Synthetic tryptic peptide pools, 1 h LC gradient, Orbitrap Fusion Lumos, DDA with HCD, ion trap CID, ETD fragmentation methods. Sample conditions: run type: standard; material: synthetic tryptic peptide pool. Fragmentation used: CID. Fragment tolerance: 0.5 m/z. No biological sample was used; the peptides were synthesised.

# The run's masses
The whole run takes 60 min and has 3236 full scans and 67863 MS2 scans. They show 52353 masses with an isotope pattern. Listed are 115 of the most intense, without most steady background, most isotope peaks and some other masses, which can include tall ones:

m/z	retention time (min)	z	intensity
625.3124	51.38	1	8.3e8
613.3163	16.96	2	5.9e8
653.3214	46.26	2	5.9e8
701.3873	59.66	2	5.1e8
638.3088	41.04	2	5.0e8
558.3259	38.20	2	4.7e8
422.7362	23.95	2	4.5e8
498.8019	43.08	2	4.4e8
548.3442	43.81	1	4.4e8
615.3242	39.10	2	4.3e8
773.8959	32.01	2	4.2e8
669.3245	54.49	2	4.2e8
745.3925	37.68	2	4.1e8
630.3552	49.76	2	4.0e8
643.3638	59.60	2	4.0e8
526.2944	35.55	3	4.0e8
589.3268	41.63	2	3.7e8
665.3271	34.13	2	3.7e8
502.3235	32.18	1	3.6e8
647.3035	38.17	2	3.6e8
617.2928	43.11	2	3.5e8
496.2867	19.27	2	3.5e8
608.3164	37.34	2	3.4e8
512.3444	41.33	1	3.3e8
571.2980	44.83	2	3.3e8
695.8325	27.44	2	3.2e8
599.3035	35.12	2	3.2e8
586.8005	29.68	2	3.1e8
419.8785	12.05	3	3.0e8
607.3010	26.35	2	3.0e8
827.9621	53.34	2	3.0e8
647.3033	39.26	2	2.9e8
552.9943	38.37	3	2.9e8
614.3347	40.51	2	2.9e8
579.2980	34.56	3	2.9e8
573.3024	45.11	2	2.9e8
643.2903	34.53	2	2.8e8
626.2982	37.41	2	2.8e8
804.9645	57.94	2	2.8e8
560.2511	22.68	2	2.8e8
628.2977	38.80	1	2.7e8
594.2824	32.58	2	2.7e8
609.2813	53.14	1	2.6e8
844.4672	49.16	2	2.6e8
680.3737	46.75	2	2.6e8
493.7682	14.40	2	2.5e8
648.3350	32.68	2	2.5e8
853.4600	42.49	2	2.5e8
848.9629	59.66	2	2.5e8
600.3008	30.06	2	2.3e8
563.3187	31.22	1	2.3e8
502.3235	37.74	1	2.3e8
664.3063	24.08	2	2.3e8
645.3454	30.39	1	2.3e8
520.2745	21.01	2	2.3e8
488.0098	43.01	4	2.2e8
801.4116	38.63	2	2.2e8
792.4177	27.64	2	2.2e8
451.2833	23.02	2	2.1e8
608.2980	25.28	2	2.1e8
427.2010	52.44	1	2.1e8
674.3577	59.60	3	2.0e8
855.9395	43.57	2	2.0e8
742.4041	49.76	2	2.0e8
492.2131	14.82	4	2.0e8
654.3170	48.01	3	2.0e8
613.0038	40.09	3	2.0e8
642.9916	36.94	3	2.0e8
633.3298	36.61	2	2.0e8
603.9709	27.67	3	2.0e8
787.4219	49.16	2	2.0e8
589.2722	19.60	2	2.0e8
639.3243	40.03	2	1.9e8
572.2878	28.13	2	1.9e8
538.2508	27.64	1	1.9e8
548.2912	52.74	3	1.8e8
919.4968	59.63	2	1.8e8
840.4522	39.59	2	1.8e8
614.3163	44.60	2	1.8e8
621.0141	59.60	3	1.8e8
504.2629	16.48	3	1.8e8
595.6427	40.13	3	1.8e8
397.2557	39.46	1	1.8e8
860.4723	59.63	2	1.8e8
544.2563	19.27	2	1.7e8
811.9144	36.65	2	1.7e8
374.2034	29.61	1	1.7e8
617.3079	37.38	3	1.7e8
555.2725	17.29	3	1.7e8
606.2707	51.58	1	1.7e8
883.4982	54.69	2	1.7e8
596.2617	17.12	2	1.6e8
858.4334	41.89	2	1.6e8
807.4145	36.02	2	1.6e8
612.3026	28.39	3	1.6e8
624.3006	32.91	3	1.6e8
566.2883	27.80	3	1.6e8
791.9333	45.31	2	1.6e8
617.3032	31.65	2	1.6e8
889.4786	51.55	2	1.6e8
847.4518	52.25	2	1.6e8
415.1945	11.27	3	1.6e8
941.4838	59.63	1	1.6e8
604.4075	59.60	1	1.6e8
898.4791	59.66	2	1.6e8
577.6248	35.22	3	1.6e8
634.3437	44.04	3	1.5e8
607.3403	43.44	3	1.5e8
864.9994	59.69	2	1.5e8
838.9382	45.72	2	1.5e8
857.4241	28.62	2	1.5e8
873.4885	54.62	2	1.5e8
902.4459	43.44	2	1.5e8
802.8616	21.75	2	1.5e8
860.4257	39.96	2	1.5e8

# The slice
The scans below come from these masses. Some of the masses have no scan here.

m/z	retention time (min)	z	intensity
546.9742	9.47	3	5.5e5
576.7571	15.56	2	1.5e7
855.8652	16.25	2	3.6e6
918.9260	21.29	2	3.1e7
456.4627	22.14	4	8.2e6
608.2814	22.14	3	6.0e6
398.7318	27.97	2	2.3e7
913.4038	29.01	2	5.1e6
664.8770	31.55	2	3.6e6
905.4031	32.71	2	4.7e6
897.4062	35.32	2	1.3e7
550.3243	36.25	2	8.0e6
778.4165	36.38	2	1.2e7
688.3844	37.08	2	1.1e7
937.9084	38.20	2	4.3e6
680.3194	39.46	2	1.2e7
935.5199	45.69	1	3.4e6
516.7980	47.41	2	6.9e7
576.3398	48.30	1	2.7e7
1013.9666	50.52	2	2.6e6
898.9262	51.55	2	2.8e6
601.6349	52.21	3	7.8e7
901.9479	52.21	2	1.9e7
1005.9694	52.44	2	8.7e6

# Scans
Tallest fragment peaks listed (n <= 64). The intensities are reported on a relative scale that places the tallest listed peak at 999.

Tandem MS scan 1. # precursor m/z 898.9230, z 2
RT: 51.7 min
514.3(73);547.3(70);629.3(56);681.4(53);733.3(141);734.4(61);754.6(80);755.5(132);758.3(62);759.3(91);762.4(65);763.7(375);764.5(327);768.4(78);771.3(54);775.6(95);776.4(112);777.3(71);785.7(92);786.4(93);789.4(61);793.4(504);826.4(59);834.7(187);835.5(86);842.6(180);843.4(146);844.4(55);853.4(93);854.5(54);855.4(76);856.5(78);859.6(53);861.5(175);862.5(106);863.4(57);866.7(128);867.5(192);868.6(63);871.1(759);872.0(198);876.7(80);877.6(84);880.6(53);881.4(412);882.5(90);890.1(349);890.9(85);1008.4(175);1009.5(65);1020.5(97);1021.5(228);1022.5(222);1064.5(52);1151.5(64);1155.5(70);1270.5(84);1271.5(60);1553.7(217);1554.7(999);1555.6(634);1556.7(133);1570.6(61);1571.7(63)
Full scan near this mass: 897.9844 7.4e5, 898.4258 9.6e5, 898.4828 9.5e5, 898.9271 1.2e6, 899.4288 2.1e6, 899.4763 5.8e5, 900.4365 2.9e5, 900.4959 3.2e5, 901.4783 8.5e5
ID: ILGDQDFFQWDDLGK (0.90)
Labelled peaks:
547.3 y5
733.3 y6
734.4 y6 iso1
771.3 b7-H2O
789.4 b7
842.6 y14^2+
861.5 y7
862.5 y7 iso1
890.1 prec-H2O^2+
1008.4 y8
1009.5 y8 iso1
1064.5 b9
1155.5 y9
1270.5 y10
1271.5 y10 iso1
1553.7 y13-NH3
1570.6 y13
1571.7 y13 iso1

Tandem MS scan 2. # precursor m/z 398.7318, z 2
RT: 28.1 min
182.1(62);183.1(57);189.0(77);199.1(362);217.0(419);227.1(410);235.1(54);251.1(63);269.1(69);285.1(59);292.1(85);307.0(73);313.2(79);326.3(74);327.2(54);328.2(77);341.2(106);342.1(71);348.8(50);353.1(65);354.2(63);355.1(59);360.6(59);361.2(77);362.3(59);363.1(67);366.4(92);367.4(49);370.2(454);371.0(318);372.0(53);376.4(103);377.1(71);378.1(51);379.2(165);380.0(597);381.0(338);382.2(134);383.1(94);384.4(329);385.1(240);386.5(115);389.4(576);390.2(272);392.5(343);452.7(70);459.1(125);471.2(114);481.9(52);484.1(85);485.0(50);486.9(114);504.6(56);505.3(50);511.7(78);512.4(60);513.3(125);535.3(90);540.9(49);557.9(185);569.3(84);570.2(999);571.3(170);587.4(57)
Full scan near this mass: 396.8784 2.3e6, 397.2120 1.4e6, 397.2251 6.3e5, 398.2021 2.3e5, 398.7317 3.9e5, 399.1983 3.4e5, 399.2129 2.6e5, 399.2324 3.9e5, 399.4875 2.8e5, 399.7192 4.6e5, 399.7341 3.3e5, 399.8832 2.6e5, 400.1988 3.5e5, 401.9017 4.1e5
ID: IIVSDLH (0.55) or LIVVHTD (0.40)
More than one peptide fits the precursor and some of the fragments.
Labelled peaks, assuming the first:
199.1 a2
227.1 b2
251.1 y2-H2O
269.1 y2
326.3 b3
384.4 y3
389.4 prec-H2O^2+
471.2 y4
570.2 y5
571.3 y5 iso1

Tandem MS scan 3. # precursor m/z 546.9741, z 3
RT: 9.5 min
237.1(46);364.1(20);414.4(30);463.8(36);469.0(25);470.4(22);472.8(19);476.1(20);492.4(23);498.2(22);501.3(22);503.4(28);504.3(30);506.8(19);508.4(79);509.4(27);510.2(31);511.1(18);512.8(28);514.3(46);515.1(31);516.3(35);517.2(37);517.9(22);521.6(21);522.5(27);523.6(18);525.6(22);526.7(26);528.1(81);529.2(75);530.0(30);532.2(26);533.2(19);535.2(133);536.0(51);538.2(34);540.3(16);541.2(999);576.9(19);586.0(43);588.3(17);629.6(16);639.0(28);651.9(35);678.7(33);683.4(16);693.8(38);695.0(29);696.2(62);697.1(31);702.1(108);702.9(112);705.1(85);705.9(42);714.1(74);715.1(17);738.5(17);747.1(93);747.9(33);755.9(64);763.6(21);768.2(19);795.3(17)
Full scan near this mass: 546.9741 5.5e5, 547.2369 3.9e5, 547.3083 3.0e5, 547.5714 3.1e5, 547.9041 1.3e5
ID: IVQKHHQEEIIHK (0.99)
Labelled peaks:
541.2 prec-H2O^3+
705.1 y11-H2O^2+
747.1 b12^2+

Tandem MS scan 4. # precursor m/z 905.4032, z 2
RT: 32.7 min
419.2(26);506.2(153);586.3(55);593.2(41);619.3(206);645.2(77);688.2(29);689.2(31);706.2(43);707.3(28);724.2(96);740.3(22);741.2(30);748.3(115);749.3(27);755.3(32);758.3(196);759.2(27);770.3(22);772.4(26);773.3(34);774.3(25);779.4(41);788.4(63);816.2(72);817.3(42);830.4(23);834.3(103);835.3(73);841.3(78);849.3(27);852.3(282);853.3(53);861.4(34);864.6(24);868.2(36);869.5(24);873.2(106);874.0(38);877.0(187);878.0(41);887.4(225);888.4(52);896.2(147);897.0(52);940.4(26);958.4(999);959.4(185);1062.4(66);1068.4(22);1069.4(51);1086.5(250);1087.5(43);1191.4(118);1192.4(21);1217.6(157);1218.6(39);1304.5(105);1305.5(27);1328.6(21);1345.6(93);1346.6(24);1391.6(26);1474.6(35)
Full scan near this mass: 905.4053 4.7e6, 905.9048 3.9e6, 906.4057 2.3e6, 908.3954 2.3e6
ID: M[Oxidation]STEQMQPLELSEDR (0.99)
Labelled peaks:
419.2 y3
506.2 y4
593.2 b5
619.3 y5
706.2 b6-H2O
724.2 b6
748.3 y6
749.3 y6 iso1
788.4 y13^2+
834.3 b7-H2O
852.3 b7
853.3 b7 iso1
861.4 y7
896.2 prec-H2O^2+
940.4 y8-H2O
958.4 y8
959.4 y8 iso1
1062.4 b9
1068.4 y9-H2O
1069.4 y9-NH3
1086.5 y9
1087.5 y9 iso1
1191.4 b10
1192.4 b10 iso1
1217.6 y10
1218.6 y10 iso1
1304.5 b11
1305.5 b11 iso1
1328.6 y11-NH3
1345.6 y11
1346.6 y11 iso1
1391.6 b12
1474.6 y12

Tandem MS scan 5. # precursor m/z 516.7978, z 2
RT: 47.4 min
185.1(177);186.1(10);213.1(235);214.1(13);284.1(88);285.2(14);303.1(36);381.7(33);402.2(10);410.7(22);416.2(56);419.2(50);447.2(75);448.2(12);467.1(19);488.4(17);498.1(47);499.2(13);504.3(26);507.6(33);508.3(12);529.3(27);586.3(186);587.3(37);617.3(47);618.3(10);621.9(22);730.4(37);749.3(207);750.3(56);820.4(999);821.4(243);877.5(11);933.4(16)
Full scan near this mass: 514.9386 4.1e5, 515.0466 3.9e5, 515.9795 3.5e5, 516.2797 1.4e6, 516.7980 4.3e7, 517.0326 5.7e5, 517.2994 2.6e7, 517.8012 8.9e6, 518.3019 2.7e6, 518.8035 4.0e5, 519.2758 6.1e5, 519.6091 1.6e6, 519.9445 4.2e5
ID: VIAYGLLFH (0.99)
Labelled peaks:
185.1 a2
213.1 b2
284.1 b3
303.1 y2
410.7 y7^2+
416.2 y3
419.2 a4
447.2 b4
448.2 b4 iso1
504.3 b5
529.3 y4
586.3 y5
587.3 y5 iso1
617.3 b6
618.3 b6 iso1
730.4 b7
749.3 y6
750.3 y6 iso1
820.4 y7
821.4 y7 iso1
877.5 b8

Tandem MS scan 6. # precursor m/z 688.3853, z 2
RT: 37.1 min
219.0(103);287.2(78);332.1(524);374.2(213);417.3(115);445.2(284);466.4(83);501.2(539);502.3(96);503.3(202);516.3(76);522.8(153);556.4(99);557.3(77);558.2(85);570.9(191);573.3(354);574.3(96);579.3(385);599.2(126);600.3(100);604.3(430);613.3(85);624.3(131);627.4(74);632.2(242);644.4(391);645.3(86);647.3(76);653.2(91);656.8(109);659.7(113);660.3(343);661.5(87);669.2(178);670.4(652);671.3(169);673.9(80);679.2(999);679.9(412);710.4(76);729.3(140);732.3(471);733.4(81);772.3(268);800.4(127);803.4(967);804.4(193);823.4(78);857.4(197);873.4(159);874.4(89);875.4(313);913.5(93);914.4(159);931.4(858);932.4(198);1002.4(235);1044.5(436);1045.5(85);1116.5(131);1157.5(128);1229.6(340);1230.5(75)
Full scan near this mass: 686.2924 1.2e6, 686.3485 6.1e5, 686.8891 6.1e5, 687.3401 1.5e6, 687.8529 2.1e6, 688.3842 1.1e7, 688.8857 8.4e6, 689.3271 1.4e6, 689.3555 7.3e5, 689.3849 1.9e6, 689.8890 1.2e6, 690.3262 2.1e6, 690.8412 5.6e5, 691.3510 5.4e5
ID: AFLLQAQTENIK (0.99)
Labelled peaks:
219.0 b2
332.1 b3
374.2 y3
417.3 a4
445.2 b4
466.4 y8^2+
503.3 y4
522.8 y9^2+
573.3 b5
574.3 b5 iso1
579.3 y10^2+
604.3 y5
627.4 b6-NH3
644.4 b6
645.3 b6 iso1
679.2 prec-H2O^2+
732.3 y6
733.4 y6 iso1
772.3 b7
803.4 y7
804.4 y7 iso1
873.4 b8
874.4 b8 iso1
913.5 y8-H2O
914.4 y8-NH3
931.4 y8
932.4 y8 iso1
1002.4 b9
1044.5 y9
1045.5 y9 iso1
1116.5 b10
1157.5 y10
1229.6 b11
1230.5 b11 iso1

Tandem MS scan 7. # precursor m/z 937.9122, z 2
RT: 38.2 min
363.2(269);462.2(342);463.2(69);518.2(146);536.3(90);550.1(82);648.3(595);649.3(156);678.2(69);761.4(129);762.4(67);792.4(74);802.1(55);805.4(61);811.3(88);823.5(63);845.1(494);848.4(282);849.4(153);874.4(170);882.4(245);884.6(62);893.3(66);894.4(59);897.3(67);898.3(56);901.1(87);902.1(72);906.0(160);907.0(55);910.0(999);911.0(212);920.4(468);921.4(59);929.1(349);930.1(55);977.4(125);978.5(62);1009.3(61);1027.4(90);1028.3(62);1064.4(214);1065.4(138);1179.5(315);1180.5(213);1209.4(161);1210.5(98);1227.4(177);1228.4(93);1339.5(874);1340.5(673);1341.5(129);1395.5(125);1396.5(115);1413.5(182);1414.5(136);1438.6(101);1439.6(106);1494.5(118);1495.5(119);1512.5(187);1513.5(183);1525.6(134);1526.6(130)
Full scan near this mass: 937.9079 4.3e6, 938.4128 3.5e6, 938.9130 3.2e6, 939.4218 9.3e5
ID: GEYSVC[Carbamidomethyl]DSESLWVTDK (0.99)
Labelled peaks:
363.2 y3
462.2 y4
463.2 y4 iso1
518.2 b5-H2O
536.3 b5
648.3 y5
649.3 y5 iso1
678.2 b6-H2O
761.4 y6
762.4 y6 iso1
811.3 b7
845.1 y14^2+
848.4 y7
849.4 y7 iso1
898.3 b8
929.1 prec-H2O^2+
977.4 y8
978.5 y8 iso1
1009.3 b9-H2O
1027.4 b9
1028.3 b9 iso1
1064.4 y9
1065.4 y9 iso1
1179.5 y10
1180.5 y10 iso1
1209.4 b11-H2O
1210.5 b11-H2O iso1
1227.4 b11
1228.4 b11 iso1
1339.5 y11
1340.5 y11 iso1
1395.5 b12-H2O
1396.5 b12-H2O iso1
1413.5 b12
1414.5 b12 iso1
1438.6 y12
1439.6 y12 iso1
1494.5 b13-H2O
1512.5 b13
1513.5 b13 iso1
1525.6 y13
1526.6 y13 iso1

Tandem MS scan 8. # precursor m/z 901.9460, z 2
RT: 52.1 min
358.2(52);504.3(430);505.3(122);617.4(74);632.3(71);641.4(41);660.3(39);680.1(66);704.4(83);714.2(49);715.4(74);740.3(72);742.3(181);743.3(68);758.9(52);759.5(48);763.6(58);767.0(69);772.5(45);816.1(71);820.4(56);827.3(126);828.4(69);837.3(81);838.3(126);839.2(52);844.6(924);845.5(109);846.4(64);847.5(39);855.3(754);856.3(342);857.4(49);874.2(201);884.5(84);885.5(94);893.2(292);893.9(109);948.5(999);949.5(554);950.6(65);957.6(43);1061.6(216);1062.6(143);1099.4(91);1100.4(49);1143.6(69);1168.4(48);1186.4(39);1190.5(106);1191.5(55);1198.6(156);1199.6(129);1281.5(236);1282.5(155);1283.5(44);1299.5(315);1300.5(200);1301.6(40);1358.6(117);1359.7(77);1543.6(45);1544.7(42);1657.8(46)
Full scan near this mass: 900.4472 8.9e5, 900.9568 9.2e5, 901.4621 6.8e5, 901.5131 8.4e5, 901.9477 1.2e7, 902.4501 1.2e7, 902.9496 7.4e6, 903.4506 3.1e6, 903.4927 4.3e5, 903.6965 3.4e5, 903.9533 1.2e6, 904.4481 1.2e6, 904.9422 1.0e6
ID: DGNSAC[Carbamidomethyl]HLPFSLPFLK (0.99)
Labelled peaks:
504.3 y4
505.3 y4 iso1
617.4 y5
680.1 y11^2+
704.4 y6
714.2 a7
715.4 y12^2+
742.3 b7
743.3 b7 iso1
758.9 y13^2+
816.1 y14^2+
827.3 a8
837.3 b8-H2O
838.3 b8-NH3
839.2 b8-NH3 iso1
844.6 y15^2+
855.3 b8
856.3 b8 iso1
893.2 prec-H2O^2+
893.9 prec-NH3^2+
948.5 y8
949.5 y8 iso1
1061.6 y9
1062.6 y9 iso1
1099.4 b10
1100.4 b10 iso1
1168.4 b11-H2O
1186.4 b11
1198.6 y10
1199.6 y10 iso1
1281.5 b12-H2O
1282.5 b12-H2O iso1
1299.5 b12
1300.5 b12 iso1
1358.6 y11
1359.7 y11 iso1
1543.6 b14
1544.7 b14 iso1

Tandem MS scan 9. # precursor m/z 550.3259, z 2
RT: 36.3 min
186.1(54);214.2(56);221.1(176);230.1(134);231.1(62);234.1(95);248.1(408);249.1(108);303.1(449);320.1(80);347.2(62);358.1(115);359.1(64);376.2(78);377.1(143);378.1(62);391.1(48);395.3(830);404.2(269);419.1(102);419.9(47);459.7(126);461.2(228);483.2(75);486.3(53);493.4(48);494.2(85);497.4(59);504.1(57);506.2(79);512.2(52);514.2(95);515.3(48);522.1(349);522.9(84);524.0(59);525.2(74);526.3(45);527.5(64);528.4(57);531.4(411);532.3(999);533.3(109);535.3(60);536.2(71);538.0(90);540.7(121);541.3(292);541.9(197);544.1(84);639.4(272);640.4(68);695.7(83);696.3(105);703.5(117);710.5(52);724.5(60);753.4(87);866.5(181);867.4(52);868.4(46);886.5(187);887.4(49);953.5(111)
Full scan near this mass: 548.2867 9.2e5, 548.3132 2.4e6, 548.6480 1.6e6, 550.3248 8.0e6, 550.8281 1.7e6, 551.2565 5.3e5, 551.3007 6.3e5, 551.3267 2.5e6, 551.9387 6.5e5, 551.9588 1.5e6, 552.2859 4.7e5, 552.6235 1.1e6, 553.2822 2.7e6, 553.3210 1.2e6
ID: NVAKLLNISQ (0.99)
Labelled peaks:
186.1 a2
214.2 b2
234.1 y2
347.2 y3
395.3 b4-H2O
461.2 y4
493.4 y9^2+
526.3 b5
541.3 prec-H2O^2+
639.4 b6
640.4 b6 iso1
753.4 b7
866.5 b8
867.4 b8 iso1
886.5 y8
887.4 y8 iso1
953.5 b9

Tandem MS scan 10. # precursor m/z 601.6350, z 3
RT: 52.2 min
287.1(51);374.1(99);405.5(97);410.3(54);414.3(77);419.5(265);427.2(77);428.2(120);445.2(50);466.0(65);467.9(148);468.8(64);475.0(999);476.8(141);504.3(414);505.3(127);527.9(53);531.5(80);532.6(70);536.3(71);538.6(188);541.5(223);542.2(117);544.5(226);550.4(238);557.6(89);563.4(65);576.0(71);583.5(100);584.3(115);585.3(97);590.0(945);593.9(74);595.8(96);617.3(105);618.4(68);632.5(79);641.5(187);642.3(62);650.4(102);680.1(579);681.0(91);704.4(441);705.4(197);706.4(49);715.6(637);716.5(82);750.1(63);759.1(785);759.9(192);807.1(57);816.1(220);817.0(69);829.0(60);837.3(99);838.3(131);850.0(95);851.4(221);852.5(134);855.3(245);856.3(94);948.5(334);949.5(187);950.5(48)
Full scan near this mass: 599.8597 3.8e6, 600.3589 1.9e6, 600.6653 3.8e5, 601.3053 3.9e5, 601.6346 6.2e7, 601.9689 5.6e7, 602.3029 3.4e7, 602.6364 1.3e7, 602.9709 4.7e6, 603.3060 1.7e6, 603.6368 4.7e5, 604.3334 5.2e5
The same neutral mass as scan 8, in a different charge state and at about the same time. Shared peaks include scan 8's y4, y5, y6, y8, y11^2+, y12^2+, y13^2+ and y14^2+.
ID: DGNSAC[Carbamidomethyl]HLPFSLPFLK (0.99)
Labelled peaks:
287.1 b3
374.1 b4
427.2 b5-H2O
428.2 b8^2+ or b5-NH3
445.2 b5
467.9 b9-H2O^2+
475.0 y8^2+
476.8 b9^2+
504.3 y4
505.3 y4 iso1
531.5 y9^2+
544.5 y14^3+
550.4 b10^2+
593.9 b11^2+
595.8 prec-H2O^3+
617.3 y5
650.4 b12^2+
680.1 y11^2+
704.4 y6
705.4 y6 iso1
715.6 y12^2+
759.1 y13^2+
816.1 y14^2+
829.0 b15^2+
837.3 b8-H2O
851.4 y7
852.5 y7 iso1
855.3 b8
856.3 b8 iso1
948.5 y8
949.5 y8 iso1

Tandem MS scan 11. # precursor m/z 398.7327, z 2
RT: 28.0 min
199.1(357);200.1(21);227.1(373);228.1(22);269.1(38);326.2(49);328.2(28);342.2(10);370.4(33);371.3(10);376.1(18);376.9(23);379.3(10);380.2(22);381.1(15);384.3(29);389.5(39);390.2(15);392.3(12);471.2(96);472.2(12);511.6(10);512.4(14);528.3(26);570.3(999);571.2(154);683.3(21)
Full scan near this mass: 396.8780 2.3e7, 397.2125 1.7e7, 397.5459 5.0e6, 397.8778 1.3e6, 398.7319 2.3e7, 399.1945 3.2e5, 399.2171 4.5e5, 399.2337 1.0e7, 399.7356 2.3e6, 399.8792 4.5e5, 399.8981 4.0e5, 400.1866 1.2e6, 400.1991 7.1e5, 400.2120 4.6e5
ID: IIVSDLH (0.98)
Labelled peaks:
199.1 a2
227.1 b2
269.1 y2
326.2 b3
384.3 y3
471.2 y4
472.2 y4 iso1
528.3 b5
570.3 y5
571.2 y5 iso1
683.3 y6

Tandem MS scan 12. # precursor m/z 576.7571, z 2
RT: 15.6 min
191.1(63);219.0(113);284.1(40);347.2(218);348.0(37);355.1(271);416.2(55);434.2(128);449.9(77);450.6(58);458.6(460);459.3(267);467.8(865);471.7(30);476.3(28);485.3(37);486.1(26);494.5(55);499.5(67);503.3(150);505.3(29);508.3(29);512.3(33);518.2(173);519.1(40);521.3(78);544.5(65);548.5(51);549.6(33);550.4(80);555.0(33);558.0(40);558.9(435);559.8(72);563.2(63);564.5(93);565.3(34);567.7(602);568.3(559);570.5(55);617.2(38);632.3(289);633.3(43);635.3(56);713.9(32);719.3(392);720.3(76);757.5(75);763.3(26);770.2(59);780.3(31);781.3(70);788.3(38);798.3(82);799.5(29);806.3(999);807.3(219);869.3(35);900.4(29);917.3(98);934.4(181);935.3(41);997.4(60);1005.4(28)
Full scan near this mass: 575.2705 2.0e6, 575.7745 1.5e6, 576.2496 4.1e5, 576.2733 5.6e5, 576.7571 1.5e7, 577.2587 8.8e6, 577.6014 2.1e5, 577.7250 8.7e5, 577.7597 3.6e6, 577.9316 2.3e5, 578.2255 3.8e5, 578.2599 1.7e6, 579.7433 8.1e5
ID: FAQSSNYAQH (0.99)
Labelled peaks:
191.1 a2
219.0 b2
284.1 y2
347.2 b3
355.1 y3
416.2 b4-H2O
434.2 b4
458.6 y8-H2O^2+
467.8 y8^2+
503.3 y9^2+ or b5-H2O
518.2 y4
519.1 y4 iso1
521.3 b5
567.7 prec-H2O^2+
617.2 b6-H2O
632.3 y5
633.3 y5 iso1
635.3 b6
719.3 y6
720.3 y6 iso1
780.3 b7-H2O
781.3 b7-NH3
788.3 y7-H2O
798.3 b7
799.5 b7 iso1
806.3 y7
807.3 y7 iso1
869.3 b8
917.3 y8-NH3
934.4 y8
935.3 y8 iso1
997.4 b9
1005.4 y9

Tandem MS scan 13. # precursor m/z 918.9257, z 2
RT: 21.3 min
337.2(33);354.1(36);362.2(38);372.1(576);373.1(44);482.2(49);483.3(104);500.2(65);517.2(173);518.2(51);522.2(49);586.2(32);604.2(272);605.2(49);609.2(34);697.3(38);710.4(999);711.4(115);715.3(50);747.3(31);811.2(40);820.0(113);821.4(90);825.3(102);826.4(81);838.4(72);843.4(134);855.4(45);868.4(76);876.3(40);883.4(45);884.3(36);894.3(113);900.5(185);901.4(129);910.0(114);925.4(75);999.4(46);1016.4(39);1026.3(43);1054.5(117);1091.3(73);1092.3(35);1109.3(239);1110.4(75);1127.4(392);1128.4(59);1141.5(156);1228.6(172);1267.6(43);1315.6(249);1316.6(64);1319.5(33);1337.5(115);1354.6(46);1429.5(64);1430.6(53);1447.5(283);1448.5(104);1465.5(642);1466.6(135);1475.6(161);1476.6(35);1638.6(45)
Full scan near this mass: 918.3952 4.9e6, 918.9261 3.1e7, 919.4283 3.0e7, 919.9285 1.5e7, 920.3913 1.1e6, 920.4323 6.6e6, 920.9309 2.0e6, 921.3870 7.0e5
ID: TPYC[Carbamidomethyl]SSSESQPLQPQK (0.99)
Labelled peaks:
354.1 y3-H2O
362.2 b3
372.1 y3
373.1 y3 iso1
482.2 y4-H2O
500.2 y4
522.2 b4
609.2 b5
710.4 y6
711.4 y6 iso1
820.0 y14^2+
821.4 y7-NH3
838.4 y7
868.4 y15^2+
894.3 b8-H2O
910.0 prec-H2O^2+
925.4 y8
999.4 b9
1054.5 y9
1109.3 b10-H2O
1127.4 b10
1128.4 b10 iso1
1141.5 y10
1228.6 y11
1315.6 y12
1316.6 y12 iso1
1319.5 b12-H2O
1337.5 b12
1447.5 b13-H2O
1465.5 b13
1466.6 b13 iso1
1475.6 y13
1476.6 y13 iso1
1638.6 y14

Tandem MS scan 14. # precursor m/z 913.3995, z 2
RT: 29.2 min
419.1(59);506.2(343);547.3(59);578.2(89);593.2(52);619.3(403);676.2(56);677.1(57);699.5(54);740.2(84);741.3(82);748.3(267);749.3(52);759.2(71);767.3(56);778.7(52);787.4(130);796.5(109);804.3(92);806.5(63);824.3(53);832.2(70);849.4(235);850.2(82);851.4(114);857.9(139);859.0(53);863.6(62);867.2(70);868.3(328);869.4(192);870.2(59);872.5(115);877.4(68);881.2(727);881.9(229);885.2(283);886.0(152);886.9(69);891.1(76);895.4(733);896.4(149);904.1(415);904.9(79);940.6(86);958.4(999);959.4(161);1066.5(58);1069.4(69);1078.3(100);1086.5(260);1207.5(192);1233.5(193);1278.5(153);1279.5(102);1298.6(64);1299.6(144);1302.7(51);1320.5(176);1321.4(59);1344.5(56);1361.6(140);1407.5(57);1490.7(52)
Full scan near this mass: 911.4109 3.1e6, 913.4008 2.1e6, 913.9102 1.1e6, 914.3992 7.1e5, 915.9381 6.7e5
Relative to scan 4, this peptide measures about 15.99 Da heavier. Recurring here: that scan's b5, y3, y4, y5, y6, y8 and y9. Shifted by that mass: scan 4's b6 to 740.2, b7 to 868.3, b9 to 1078.3, b10 to 1207.5, b11 to 1320.5.
ID: M[Oxidation]STEQM[Oxidation]QPLELSEDR (0.99)
Labelled peaks:
419.1 y3
506.2 y4
593.2 b5
619.3 y5
740.2 b6
748.3 y6
749.3 y6 iso1
787.4 y13-H2O^2+
796.5 y13^2+
868.3 b7
869.4 b7 iso1
904.1 prec-H2O^2+
958.4 y8
959.4 y8 iso1
1069.4 y9-NH3
1078.3 b9
1086.5 y9
1207.5 b10
1233.5 y10
1302.7 b11-H2O
1320.5 b11
1321.4 b11 iso1
1344.5 y11-NH3
1361.6 y11
1407.5 b12
1490.7 y12

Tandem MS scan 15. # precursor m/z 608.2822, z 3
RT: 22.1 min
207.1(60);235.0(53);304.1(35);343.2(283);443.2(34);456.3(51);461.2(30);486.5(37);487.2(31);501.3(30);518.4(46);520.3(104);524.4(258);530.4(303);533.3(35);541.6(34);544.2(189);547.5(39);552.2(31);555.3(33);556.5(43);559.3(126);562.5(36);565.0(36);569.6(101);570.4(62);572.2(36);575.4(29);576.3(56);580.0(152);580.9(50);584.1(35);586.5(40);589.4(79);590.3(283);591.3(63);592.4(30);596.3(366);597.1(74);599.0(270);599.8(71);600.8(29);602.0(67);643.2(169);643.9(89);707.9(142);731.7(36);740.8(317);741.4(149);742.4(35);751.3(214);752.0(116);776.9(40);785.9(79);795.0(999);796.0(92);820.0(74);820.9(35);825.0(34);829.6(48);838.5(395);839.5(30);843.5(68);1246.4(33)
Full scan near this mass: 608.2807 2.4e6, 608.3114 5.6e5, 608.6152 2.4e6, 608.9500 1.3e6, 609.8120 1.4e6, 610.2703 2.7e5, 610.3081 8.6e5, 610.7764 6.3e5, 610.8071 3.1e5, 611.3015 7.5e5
ID: FSSSEFVQHRC[Carbamidomethyl]DPAR (0.99)
Labelled peaks:
207.1 a2
235.0 b2
304.1 b3-H2O
343.2 y3
520.3 y8^2+ or b5-H2O
524.4 y13-H2O^3+
530.4 y13^3+
559.3 y14^3+
569.6 y9^2+
643.2 y10^2+
707.9 y11^2+
740.8 b12^2+
751.3 y12^2+
795.0 y13^2+
825.0 b14^2+
838.5 y14^2+

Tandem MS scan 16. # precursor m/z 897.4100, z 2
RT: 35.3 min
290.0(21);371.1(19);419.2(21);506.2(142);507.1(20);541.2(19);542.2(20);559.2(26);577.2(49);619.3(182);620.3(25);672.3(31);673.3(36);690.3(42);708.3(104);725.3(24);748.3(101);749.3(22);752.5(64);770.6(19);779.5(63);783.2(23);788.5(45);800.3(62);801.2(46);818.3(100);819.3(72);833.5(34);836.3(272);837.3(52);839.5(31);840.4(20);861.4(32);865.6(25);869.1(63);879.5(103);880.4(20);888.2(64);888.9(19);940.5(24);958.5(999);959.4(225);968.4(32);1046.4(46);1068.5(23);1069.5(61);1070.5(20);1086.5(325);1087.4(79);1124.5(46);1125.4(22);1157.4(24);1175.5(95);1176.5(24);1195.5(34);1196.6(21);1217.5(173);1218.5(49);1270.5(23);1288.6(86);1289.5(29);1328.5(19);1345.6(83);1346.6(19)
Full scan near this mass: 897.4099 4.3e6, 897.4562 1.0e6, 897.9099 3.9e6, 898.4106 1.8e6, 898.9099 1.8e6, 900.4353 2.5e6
Compared with scan 4, the neutral mass is about 15.99 Da lighter. The peaks in common include scan 4's y5, y6, y7, y8, y9, y10, y11 and y13^2+. Moved by the same mass: that scan's b5 to 577.2, b6 to 708.3, b7 to 836.3, b9 to 1046.4, b10 to 1175.5.
ID: MSTEQMQPLELSEDR (0.99)
Labelled peaks:
290.0 y2
419.2 y3
506.2 y4
507.1 y4 iso1
559.2 b5-H2O
577.2 b5
619.3 y5
620.3 y5 iso1
673.3 y11^2+
690.3 b6-H2O
708.3 b6
748.3 y6
749.3 y6 iso1
788.5 y13^2+
818.3 b7-H2O
836.3 b7
837.3 b7 iso1
861.4 y7
940.5 y8-H2O
958.5 y8
959.4 y8 iso1
1046.4 b9
1068.5 y9-H2O
1069.5 y9-NH3
1070.5 y9-NH3 iso1
1086.5 y9
1087.4 y9 iso1
1157.4 b10-H2O
1175.5 b10
1176.5 b10 iso1
1217.5 y10
1218.5 y10 iso1
1270.5 b11-H2O
1288.6 b11
1289.5 b11 iso1
1328.5 y11-NH3
1345.6 y11
1346.6 y11 iso1

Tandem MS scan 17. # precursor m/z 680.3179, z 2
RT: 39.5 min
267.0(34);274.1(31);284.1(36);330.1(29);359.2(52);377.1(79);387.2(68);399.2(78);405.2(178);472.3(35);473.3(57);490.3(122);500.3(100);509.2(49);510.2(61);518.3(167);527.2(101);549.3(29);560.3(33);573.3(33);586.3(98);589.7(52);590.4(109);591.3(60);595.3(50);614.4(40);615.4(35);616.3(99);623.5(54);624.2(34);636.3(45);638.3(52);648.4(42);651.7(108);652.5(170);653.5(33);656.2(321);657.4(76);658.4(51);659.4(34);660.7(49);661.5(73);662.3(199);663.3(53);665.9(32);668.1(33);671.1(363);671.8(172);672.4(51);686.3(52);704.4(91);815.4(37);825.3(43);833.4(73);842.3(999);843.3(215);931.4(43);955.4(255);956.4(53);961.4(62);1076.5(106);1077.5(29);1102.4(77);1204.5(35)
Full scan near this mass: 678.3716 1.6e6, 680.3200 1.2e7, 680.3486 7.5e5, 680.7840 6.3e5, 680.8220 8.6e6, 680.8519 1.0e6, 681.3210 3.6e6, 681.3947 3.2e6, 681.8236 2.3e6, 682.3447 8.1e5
ID: IGSFIWEQDQH (0.99)
Labelled peaks:
267.0 y2-NH3
284.1 y2
377.1 a4
387.2 b4-H2O
399.2 y3
405.2 b4
490.3 a5
500.3 b5-H2O
509.2 y4-H2O
510.2 y4-NH3
518.3 b5
527.2 y4
586.3 y9-H2O^2+
595.3 y9^2+
638.3 y5-H2O
656.2 y5
657.4 y5 iso1
671.1 prec-H2O^2+
686.3 b6-H2O
704.4 b6
815.4 b7-H2O
825.3 y6-NH3
833.4 b7
842.3 y6
843.3 y6 iso1
955.4 y7
956.4 y7 iso1
961.4 b8
1076.5 b9
1077.5 b9 iso1
1102.4 y8
1204.5 b10

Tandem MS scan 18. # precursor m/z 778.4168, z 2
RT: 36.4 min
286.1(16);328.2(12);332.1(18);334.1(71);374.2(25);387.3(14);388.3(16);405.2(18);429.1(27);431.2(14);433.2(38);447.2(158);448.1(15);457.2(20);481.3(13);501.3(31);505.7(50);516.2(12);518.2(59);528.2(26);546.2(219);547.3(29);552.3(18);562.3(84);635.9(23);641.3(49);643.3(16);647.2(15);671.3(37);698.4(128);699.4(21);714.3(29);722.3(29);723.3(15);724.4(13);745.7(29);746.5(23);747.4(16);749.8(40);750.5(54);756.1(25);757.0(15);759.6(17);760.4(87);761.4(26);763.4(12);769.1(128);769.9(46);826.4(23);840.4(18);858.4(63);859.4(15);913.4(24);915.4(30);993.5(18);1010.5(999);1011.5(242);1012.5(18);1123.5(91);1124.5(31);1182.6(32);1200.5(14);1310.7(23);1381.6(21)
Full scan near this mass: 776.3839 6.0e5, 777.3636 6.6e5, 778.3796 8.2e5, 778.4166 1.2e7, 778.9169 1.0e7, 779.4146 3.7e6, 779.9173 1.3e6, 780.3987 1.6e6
ID: VDAFLPSQGPGLQAR (0.99)
Labelled peaks:
374.2 y3
433.2 b4
505.7 y10^2+
518.2 a5
528.2 b5-H2O
546.2 b5
547.3 b5 iso1
562.3 y11^2+
635.9 y12^2+
641.3 y6
671.3 y13^2+
698.4 y7
699.4 y7 iso1
769.1 prec-H2O^2+
826.4 y8
858.4 b8
859.4 b8 iso1
913.4 y9
915.4 b9
1010.5 y10
1011.5 y10 iso1
1123.5 y11
1124.5 y11 iso1
1182.6 b12
1310.7 b13
1381.6 b14

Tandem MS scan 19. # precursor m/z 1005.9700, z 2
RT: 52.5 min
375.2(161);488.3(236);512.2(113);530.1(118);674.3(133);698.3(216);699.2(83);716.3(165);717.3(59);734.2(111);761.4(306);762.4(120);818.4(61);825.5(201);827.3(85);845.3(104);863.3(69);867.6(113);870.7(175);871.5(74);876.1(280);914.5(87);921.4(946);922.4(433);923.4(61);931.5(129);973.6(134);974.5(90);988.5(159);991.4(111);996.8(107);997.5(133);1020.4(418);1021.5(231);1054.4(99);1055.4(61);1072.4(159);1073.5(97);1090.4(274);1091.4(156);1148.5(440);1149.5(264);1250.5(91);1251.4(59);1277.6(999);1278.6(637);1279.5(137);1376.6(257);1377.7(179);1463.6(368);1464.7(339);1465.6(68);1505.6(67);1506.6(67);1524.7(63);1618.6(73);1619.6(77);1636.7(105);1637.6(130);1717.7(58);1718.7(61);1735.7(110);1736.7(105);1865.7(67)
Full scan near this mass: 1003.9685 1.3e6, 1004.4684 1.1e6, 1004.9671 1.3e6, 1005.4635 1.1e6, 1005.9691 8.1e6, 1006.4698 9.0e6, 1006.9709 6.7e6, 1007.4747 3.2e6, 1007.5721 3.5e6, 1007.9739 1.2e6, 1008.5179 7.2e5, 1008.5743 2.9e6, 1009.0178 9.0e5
ID: METWSVEQVC[Carbamidomethyl]SWLVEK (0.99)
Labelled peaks:
375.2 y3
488.3 y4
530.1 b4-H2O
674.3 y5
716.3 b6-H2O
717.3 b6-H2O iso1
734.2 b6
761.4 y6
762.4 y6 iso1
825.5 y13^2+
845.3 b7-H2O
863.3 b7
876.1 y14^2+
921.4 y7
922.4 y7 iso1
931.5 y15-H2O^2+
991.4 b8
996.8 prec-H2O^2+
1020.4 y8
1021.5 y8 iso1
1072.4 b9-H2O
1073.5 b9-H2O iso1
1090.4 b9
1091.4 b9 iso1
1148.5 y9
1149.5 y9 iso1
1250.5 b10
1251.4 b10 iso1
1277.6 y10
1278.6 y10 iso1
1376.6 y11
1377.7 y11 iso1
1463.6 y12
1464.7 y12 iso1
1505.6 b12-H2O
1506.6 b12-NH3
1618.6 b13-H2O
1636.7 b13
1637.6 b13 iso1
1717.7 b14-H2O
1735.7 b14
1736.7 b14 iso1

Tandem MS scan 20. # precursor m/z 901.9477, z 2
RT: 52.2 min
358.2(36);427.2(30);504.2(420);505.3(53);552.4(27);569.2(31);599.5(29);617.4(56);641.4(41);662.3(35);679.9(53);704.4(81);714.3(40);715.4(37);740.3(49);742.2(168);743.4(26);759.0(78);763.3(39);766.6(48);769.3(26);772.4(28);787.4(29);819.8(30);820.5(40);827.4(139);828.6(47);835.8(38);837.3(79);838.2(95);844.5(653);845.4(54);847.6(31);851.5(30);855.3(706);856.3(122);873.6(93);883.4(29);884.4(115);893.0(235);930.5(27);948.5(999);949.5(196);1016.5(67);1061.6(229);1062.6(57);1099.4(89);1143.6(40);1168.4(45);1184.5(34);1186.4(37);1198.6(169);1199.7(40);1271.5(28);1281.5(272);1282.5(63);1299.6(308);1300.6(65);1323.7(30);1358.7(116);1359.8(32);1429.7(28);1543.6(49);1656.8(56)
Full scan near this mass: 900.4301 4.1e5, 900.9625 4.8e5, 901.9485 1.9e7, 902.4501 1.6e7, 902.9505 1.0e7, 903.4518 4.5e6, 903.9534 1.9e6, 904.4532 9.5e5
Same neutral mass as scan 10, in a different charge state and at about the same time. Shared peaks include that scan's b8, y4, y5, y6, y7, y8, y11^2+ and y13^2+.
ID: DGNSAC[Carbamidomethyl]HLPFSLPFLK (0.99)
Labelled peaks:
427.2 b5-H2O
504.2 y4
505.3 y4 iso1
617.4 y5
679.9 y11^2+
704.4 y6
714.3 a7
742.2 b7
743.4 b7 iso1
759.0 y13^2+
827.4 a8
837.3 b8-H2O
838.2 b8-NH3
844.5 y15^2+
851.5 y7
855.3 b8
856.3 b8 iso1
893.0 prec-H2O^2+
930.5 y8-H2O
948.5 y8
949.5 y8 iso1
1061.6 y9
1062.6 y9 iso1
1099.4 b10
1168.4 b11-H2O
1186.4 b11
1198.6 y10
1199.7 y10 iso1
1271.5 a12
1281.5 b12-H2O
1299.6 b12
1300.6 b12 iso1
1358.7 y11
1359.8 y11 iso1
1429.7 y12
1543.6 b14
1656.8 b15

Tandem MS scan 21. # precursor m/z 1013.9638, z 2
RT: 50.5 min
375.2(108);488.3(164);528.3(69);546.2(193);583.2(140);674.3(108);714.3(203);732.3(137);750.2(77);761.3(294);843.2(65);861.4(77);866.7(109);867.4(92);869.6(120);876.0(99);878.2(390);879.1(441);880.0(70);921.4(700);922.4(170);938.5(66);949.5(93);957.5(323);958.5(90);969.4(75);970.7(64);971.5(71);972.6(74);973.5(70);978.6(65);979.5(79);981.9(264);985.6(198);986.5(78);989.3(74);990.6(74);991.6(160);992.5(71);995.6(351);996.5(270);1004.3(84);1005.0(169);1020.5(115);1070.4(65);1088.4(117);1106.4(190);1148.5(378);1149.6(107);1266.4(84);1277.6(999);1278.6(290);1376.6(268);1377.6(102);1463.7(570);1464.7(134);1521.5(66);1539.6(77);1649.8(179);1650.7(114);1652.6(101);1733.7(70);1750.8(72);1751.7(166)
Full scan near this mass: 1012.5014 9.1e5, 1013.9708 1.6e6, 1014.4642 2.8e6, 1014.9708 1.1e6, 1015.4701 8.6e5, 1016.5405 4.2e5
Relative to scan 19, the neutral mass is about 15.99 Da heavier. Recurring here: that scan's y6, y7, y8, y9, y10, y11, y12 and y14^2+. Shifted by that mass: that scan's b6 to 750.2, b9 to 1106.4, b10 to 1266.4, b13 to 1652.6, b14 to 1751.7.
ID: M[Oxidation]ETWSVEQVC[Carbamidomethyl]SWLVEK (0.99)
Labelled peaks:
375.2 y3
488.3 y4
546.2 b4-H2O
674.3 y5
732.3 b6-H2O
750.2 b6
761.3 y6
861.4 b7-H2O
876.0 y14^2+
921.4 y7
922.4 y7 iso1
979.5 a8
989.3 b8-H2O
1005.0 prec-H2O^2+
1020.5 y8
1088.4 b9-H2O
1106.4 b9
1148.5 y9
1149.6 y9 iso1
1266.4 b10
1277.6 y10
1278.6 y10 iso1
1376.6 y11
1377.6 y11 iso1
1463.7 y12
1464.7 y12 iso1
1521.5 b12-H2O
1539.6 b12
1649.8 y13
1650.7 y13 iso1
1652.6 b13
1750.8 y14
1751.7 b14

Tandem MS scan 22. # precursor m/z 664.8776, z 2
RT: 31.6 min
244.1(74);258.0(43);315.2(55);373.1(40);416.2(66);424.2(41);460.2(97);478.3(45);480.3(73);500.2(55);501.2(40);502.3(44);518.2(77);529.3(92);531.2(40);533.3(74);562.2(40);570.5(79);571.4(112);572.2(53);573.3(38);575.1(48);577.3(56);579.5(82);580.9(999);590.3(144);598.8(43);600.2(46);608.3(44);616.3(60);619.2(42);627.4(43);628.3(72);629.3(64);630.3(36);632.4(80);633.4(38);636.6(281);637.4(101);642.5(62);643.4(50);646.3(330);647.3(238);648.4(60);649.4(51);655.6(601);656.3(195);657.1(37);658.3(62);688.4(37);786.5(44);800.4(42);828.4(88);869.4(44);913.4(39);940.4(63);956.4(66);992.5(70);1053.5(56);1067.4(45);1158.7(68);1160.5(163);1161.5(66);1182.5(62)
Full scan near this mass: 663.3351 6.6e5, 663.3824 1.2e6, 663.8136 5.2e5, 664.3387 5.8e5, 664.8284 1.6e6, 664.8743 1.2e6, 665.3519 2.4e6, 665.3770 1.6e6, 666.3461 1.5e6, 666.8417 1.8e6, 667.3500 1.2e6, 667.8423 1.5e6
ID: VASDQSLVLTAPK (0.99)
Labelled peaks:
244.1 y2
258.0 b3
315.2 y3
373.1 b4
416.2 y4
529.3 y5
628.3 y6
655.6 prec-H2O^2+
800.4 b8
828.4 y8
913.4 b9
956.4 y9
1053.5 y10-H2O
1067.4 b11-H2O
1158.7 y11

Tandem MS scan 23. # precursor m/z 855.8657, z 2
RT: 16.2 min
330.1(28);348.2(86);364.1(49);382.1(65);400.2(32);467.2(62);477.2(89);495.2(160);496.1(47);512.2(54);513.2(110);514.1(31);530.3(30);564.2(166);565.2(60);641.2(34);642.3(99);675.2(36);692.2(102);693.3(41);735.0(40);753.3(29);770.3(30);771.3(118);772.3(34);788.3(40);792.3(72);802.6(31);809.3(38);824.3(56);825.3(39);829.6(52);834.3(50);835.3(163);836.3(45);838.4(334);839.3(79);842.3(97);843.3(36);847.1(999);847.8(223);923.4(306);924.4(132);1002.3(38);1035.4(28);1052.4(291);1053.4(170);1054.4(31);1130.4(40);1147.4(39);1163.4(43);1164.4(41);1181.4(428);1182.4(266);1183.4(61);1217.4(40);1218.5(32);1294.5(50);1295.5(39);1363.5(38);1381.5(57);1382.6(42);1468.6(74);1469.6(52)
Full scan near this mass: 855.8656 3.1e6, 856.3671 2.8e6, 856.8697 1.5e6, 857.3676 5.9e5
ID: QNSSIEEAC[Carbamidomethyl]QSESNK (0.99)
Labelled peaks:
330.1 b3
348.2 y3
400.2 b4-NH3
477.2 y4
512.2 b5-H2O
513.2 b5-NH3
514.1 b5-NH3 iso1
530.3 b5
564.2 y5
565.2 y5 iso1
641.2 b6-H2O
642.3 b6-NH3
675.2 y6-NH3
692.2 y6
693.3 y6 iso1
770.3 b7-H2O
771.3 b7-NH3
772.3 b7-NH3 iso1
788.3 b7
834.3 y7-H2O
835.3 y7-NH3
836.3 y7-NH3 iso1
842.3 b8-NH3
843.3 b8-NH3 iso1
847.1 prec-H2O^2+
847.8 prec-NH3^2+
923.4 y8
924.4 y8 iso1
1002.3 b9-NH3
1035.4 y9-NH3
1052.4 y9
1053.4 y9 iso1
1130.4 b10-NH3
1147.4 b10
1163.4 y10-H2O
1181.4 y10
1182.4 y10 iso1
1217.4 b11-NH3
1218.5 b11-NH3 iso1
1294.5 y11
1295.5 y11 iso1
1363.5 b12
1381.5 y12
1382.6 y12 iso1
1468.6 y13
1469.6 y13 iso1

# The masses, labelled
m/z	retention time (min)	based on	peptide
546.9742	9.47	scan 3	IVQKHHQEEIIHK
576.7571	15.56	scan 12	FAQSSNYAQH
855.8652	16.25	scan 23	QNSSIEEAC[Carbamidomethyl]QSESNK
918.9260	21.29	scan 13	TPYC[Carbamidomethyl]SSSESQPLQPQK
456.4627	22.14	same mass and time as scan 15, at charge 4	FSSSEFVQHRC[Carbamidomethyl]DPAR
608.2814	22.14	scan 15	FSSSEFVQHRC[Carbamidomethyl]DPAR
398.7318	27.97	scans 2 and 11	IIVSDLH
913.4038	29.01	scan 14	M[Oxidation]STEQM[Oxidation]QPLELSEDR
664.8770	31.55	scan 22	VASDQSLVLTAPK
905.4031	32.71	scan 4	M[Oxidation]STEQMQPLELSEDR
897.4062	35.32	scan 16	MSTEQMQPLELSEDR
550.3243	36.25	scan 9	NVAKLLNISQ
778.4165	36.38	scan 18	VDAFLPSQGPGLQAR
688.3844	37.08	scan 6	AFLLQAQTENIK
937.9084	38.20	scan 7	GEYSVC[Carbamidomethyl]DSESLWVTDK
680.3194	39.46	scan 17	IGSFIWEQDQH
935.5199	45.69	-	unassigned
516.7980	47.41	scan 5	VIAYGLLFH
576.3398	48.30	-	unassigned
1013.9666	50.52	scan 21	M[Oxidation]ETWSVEQVC[Carbamidomethyl]SWLVEK
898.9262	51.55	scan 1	ILGDQDFFQWDDLGK
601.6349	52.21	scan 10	DGNSAC[Carbamidomethyl]HLPFSLPFLK
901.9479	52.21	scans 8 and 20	DGNSAC[Carbamidomethyl]HLPFSLPFLK
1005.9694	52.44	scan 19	METWSVEQVC[Carbamidomethyl]SWLVEK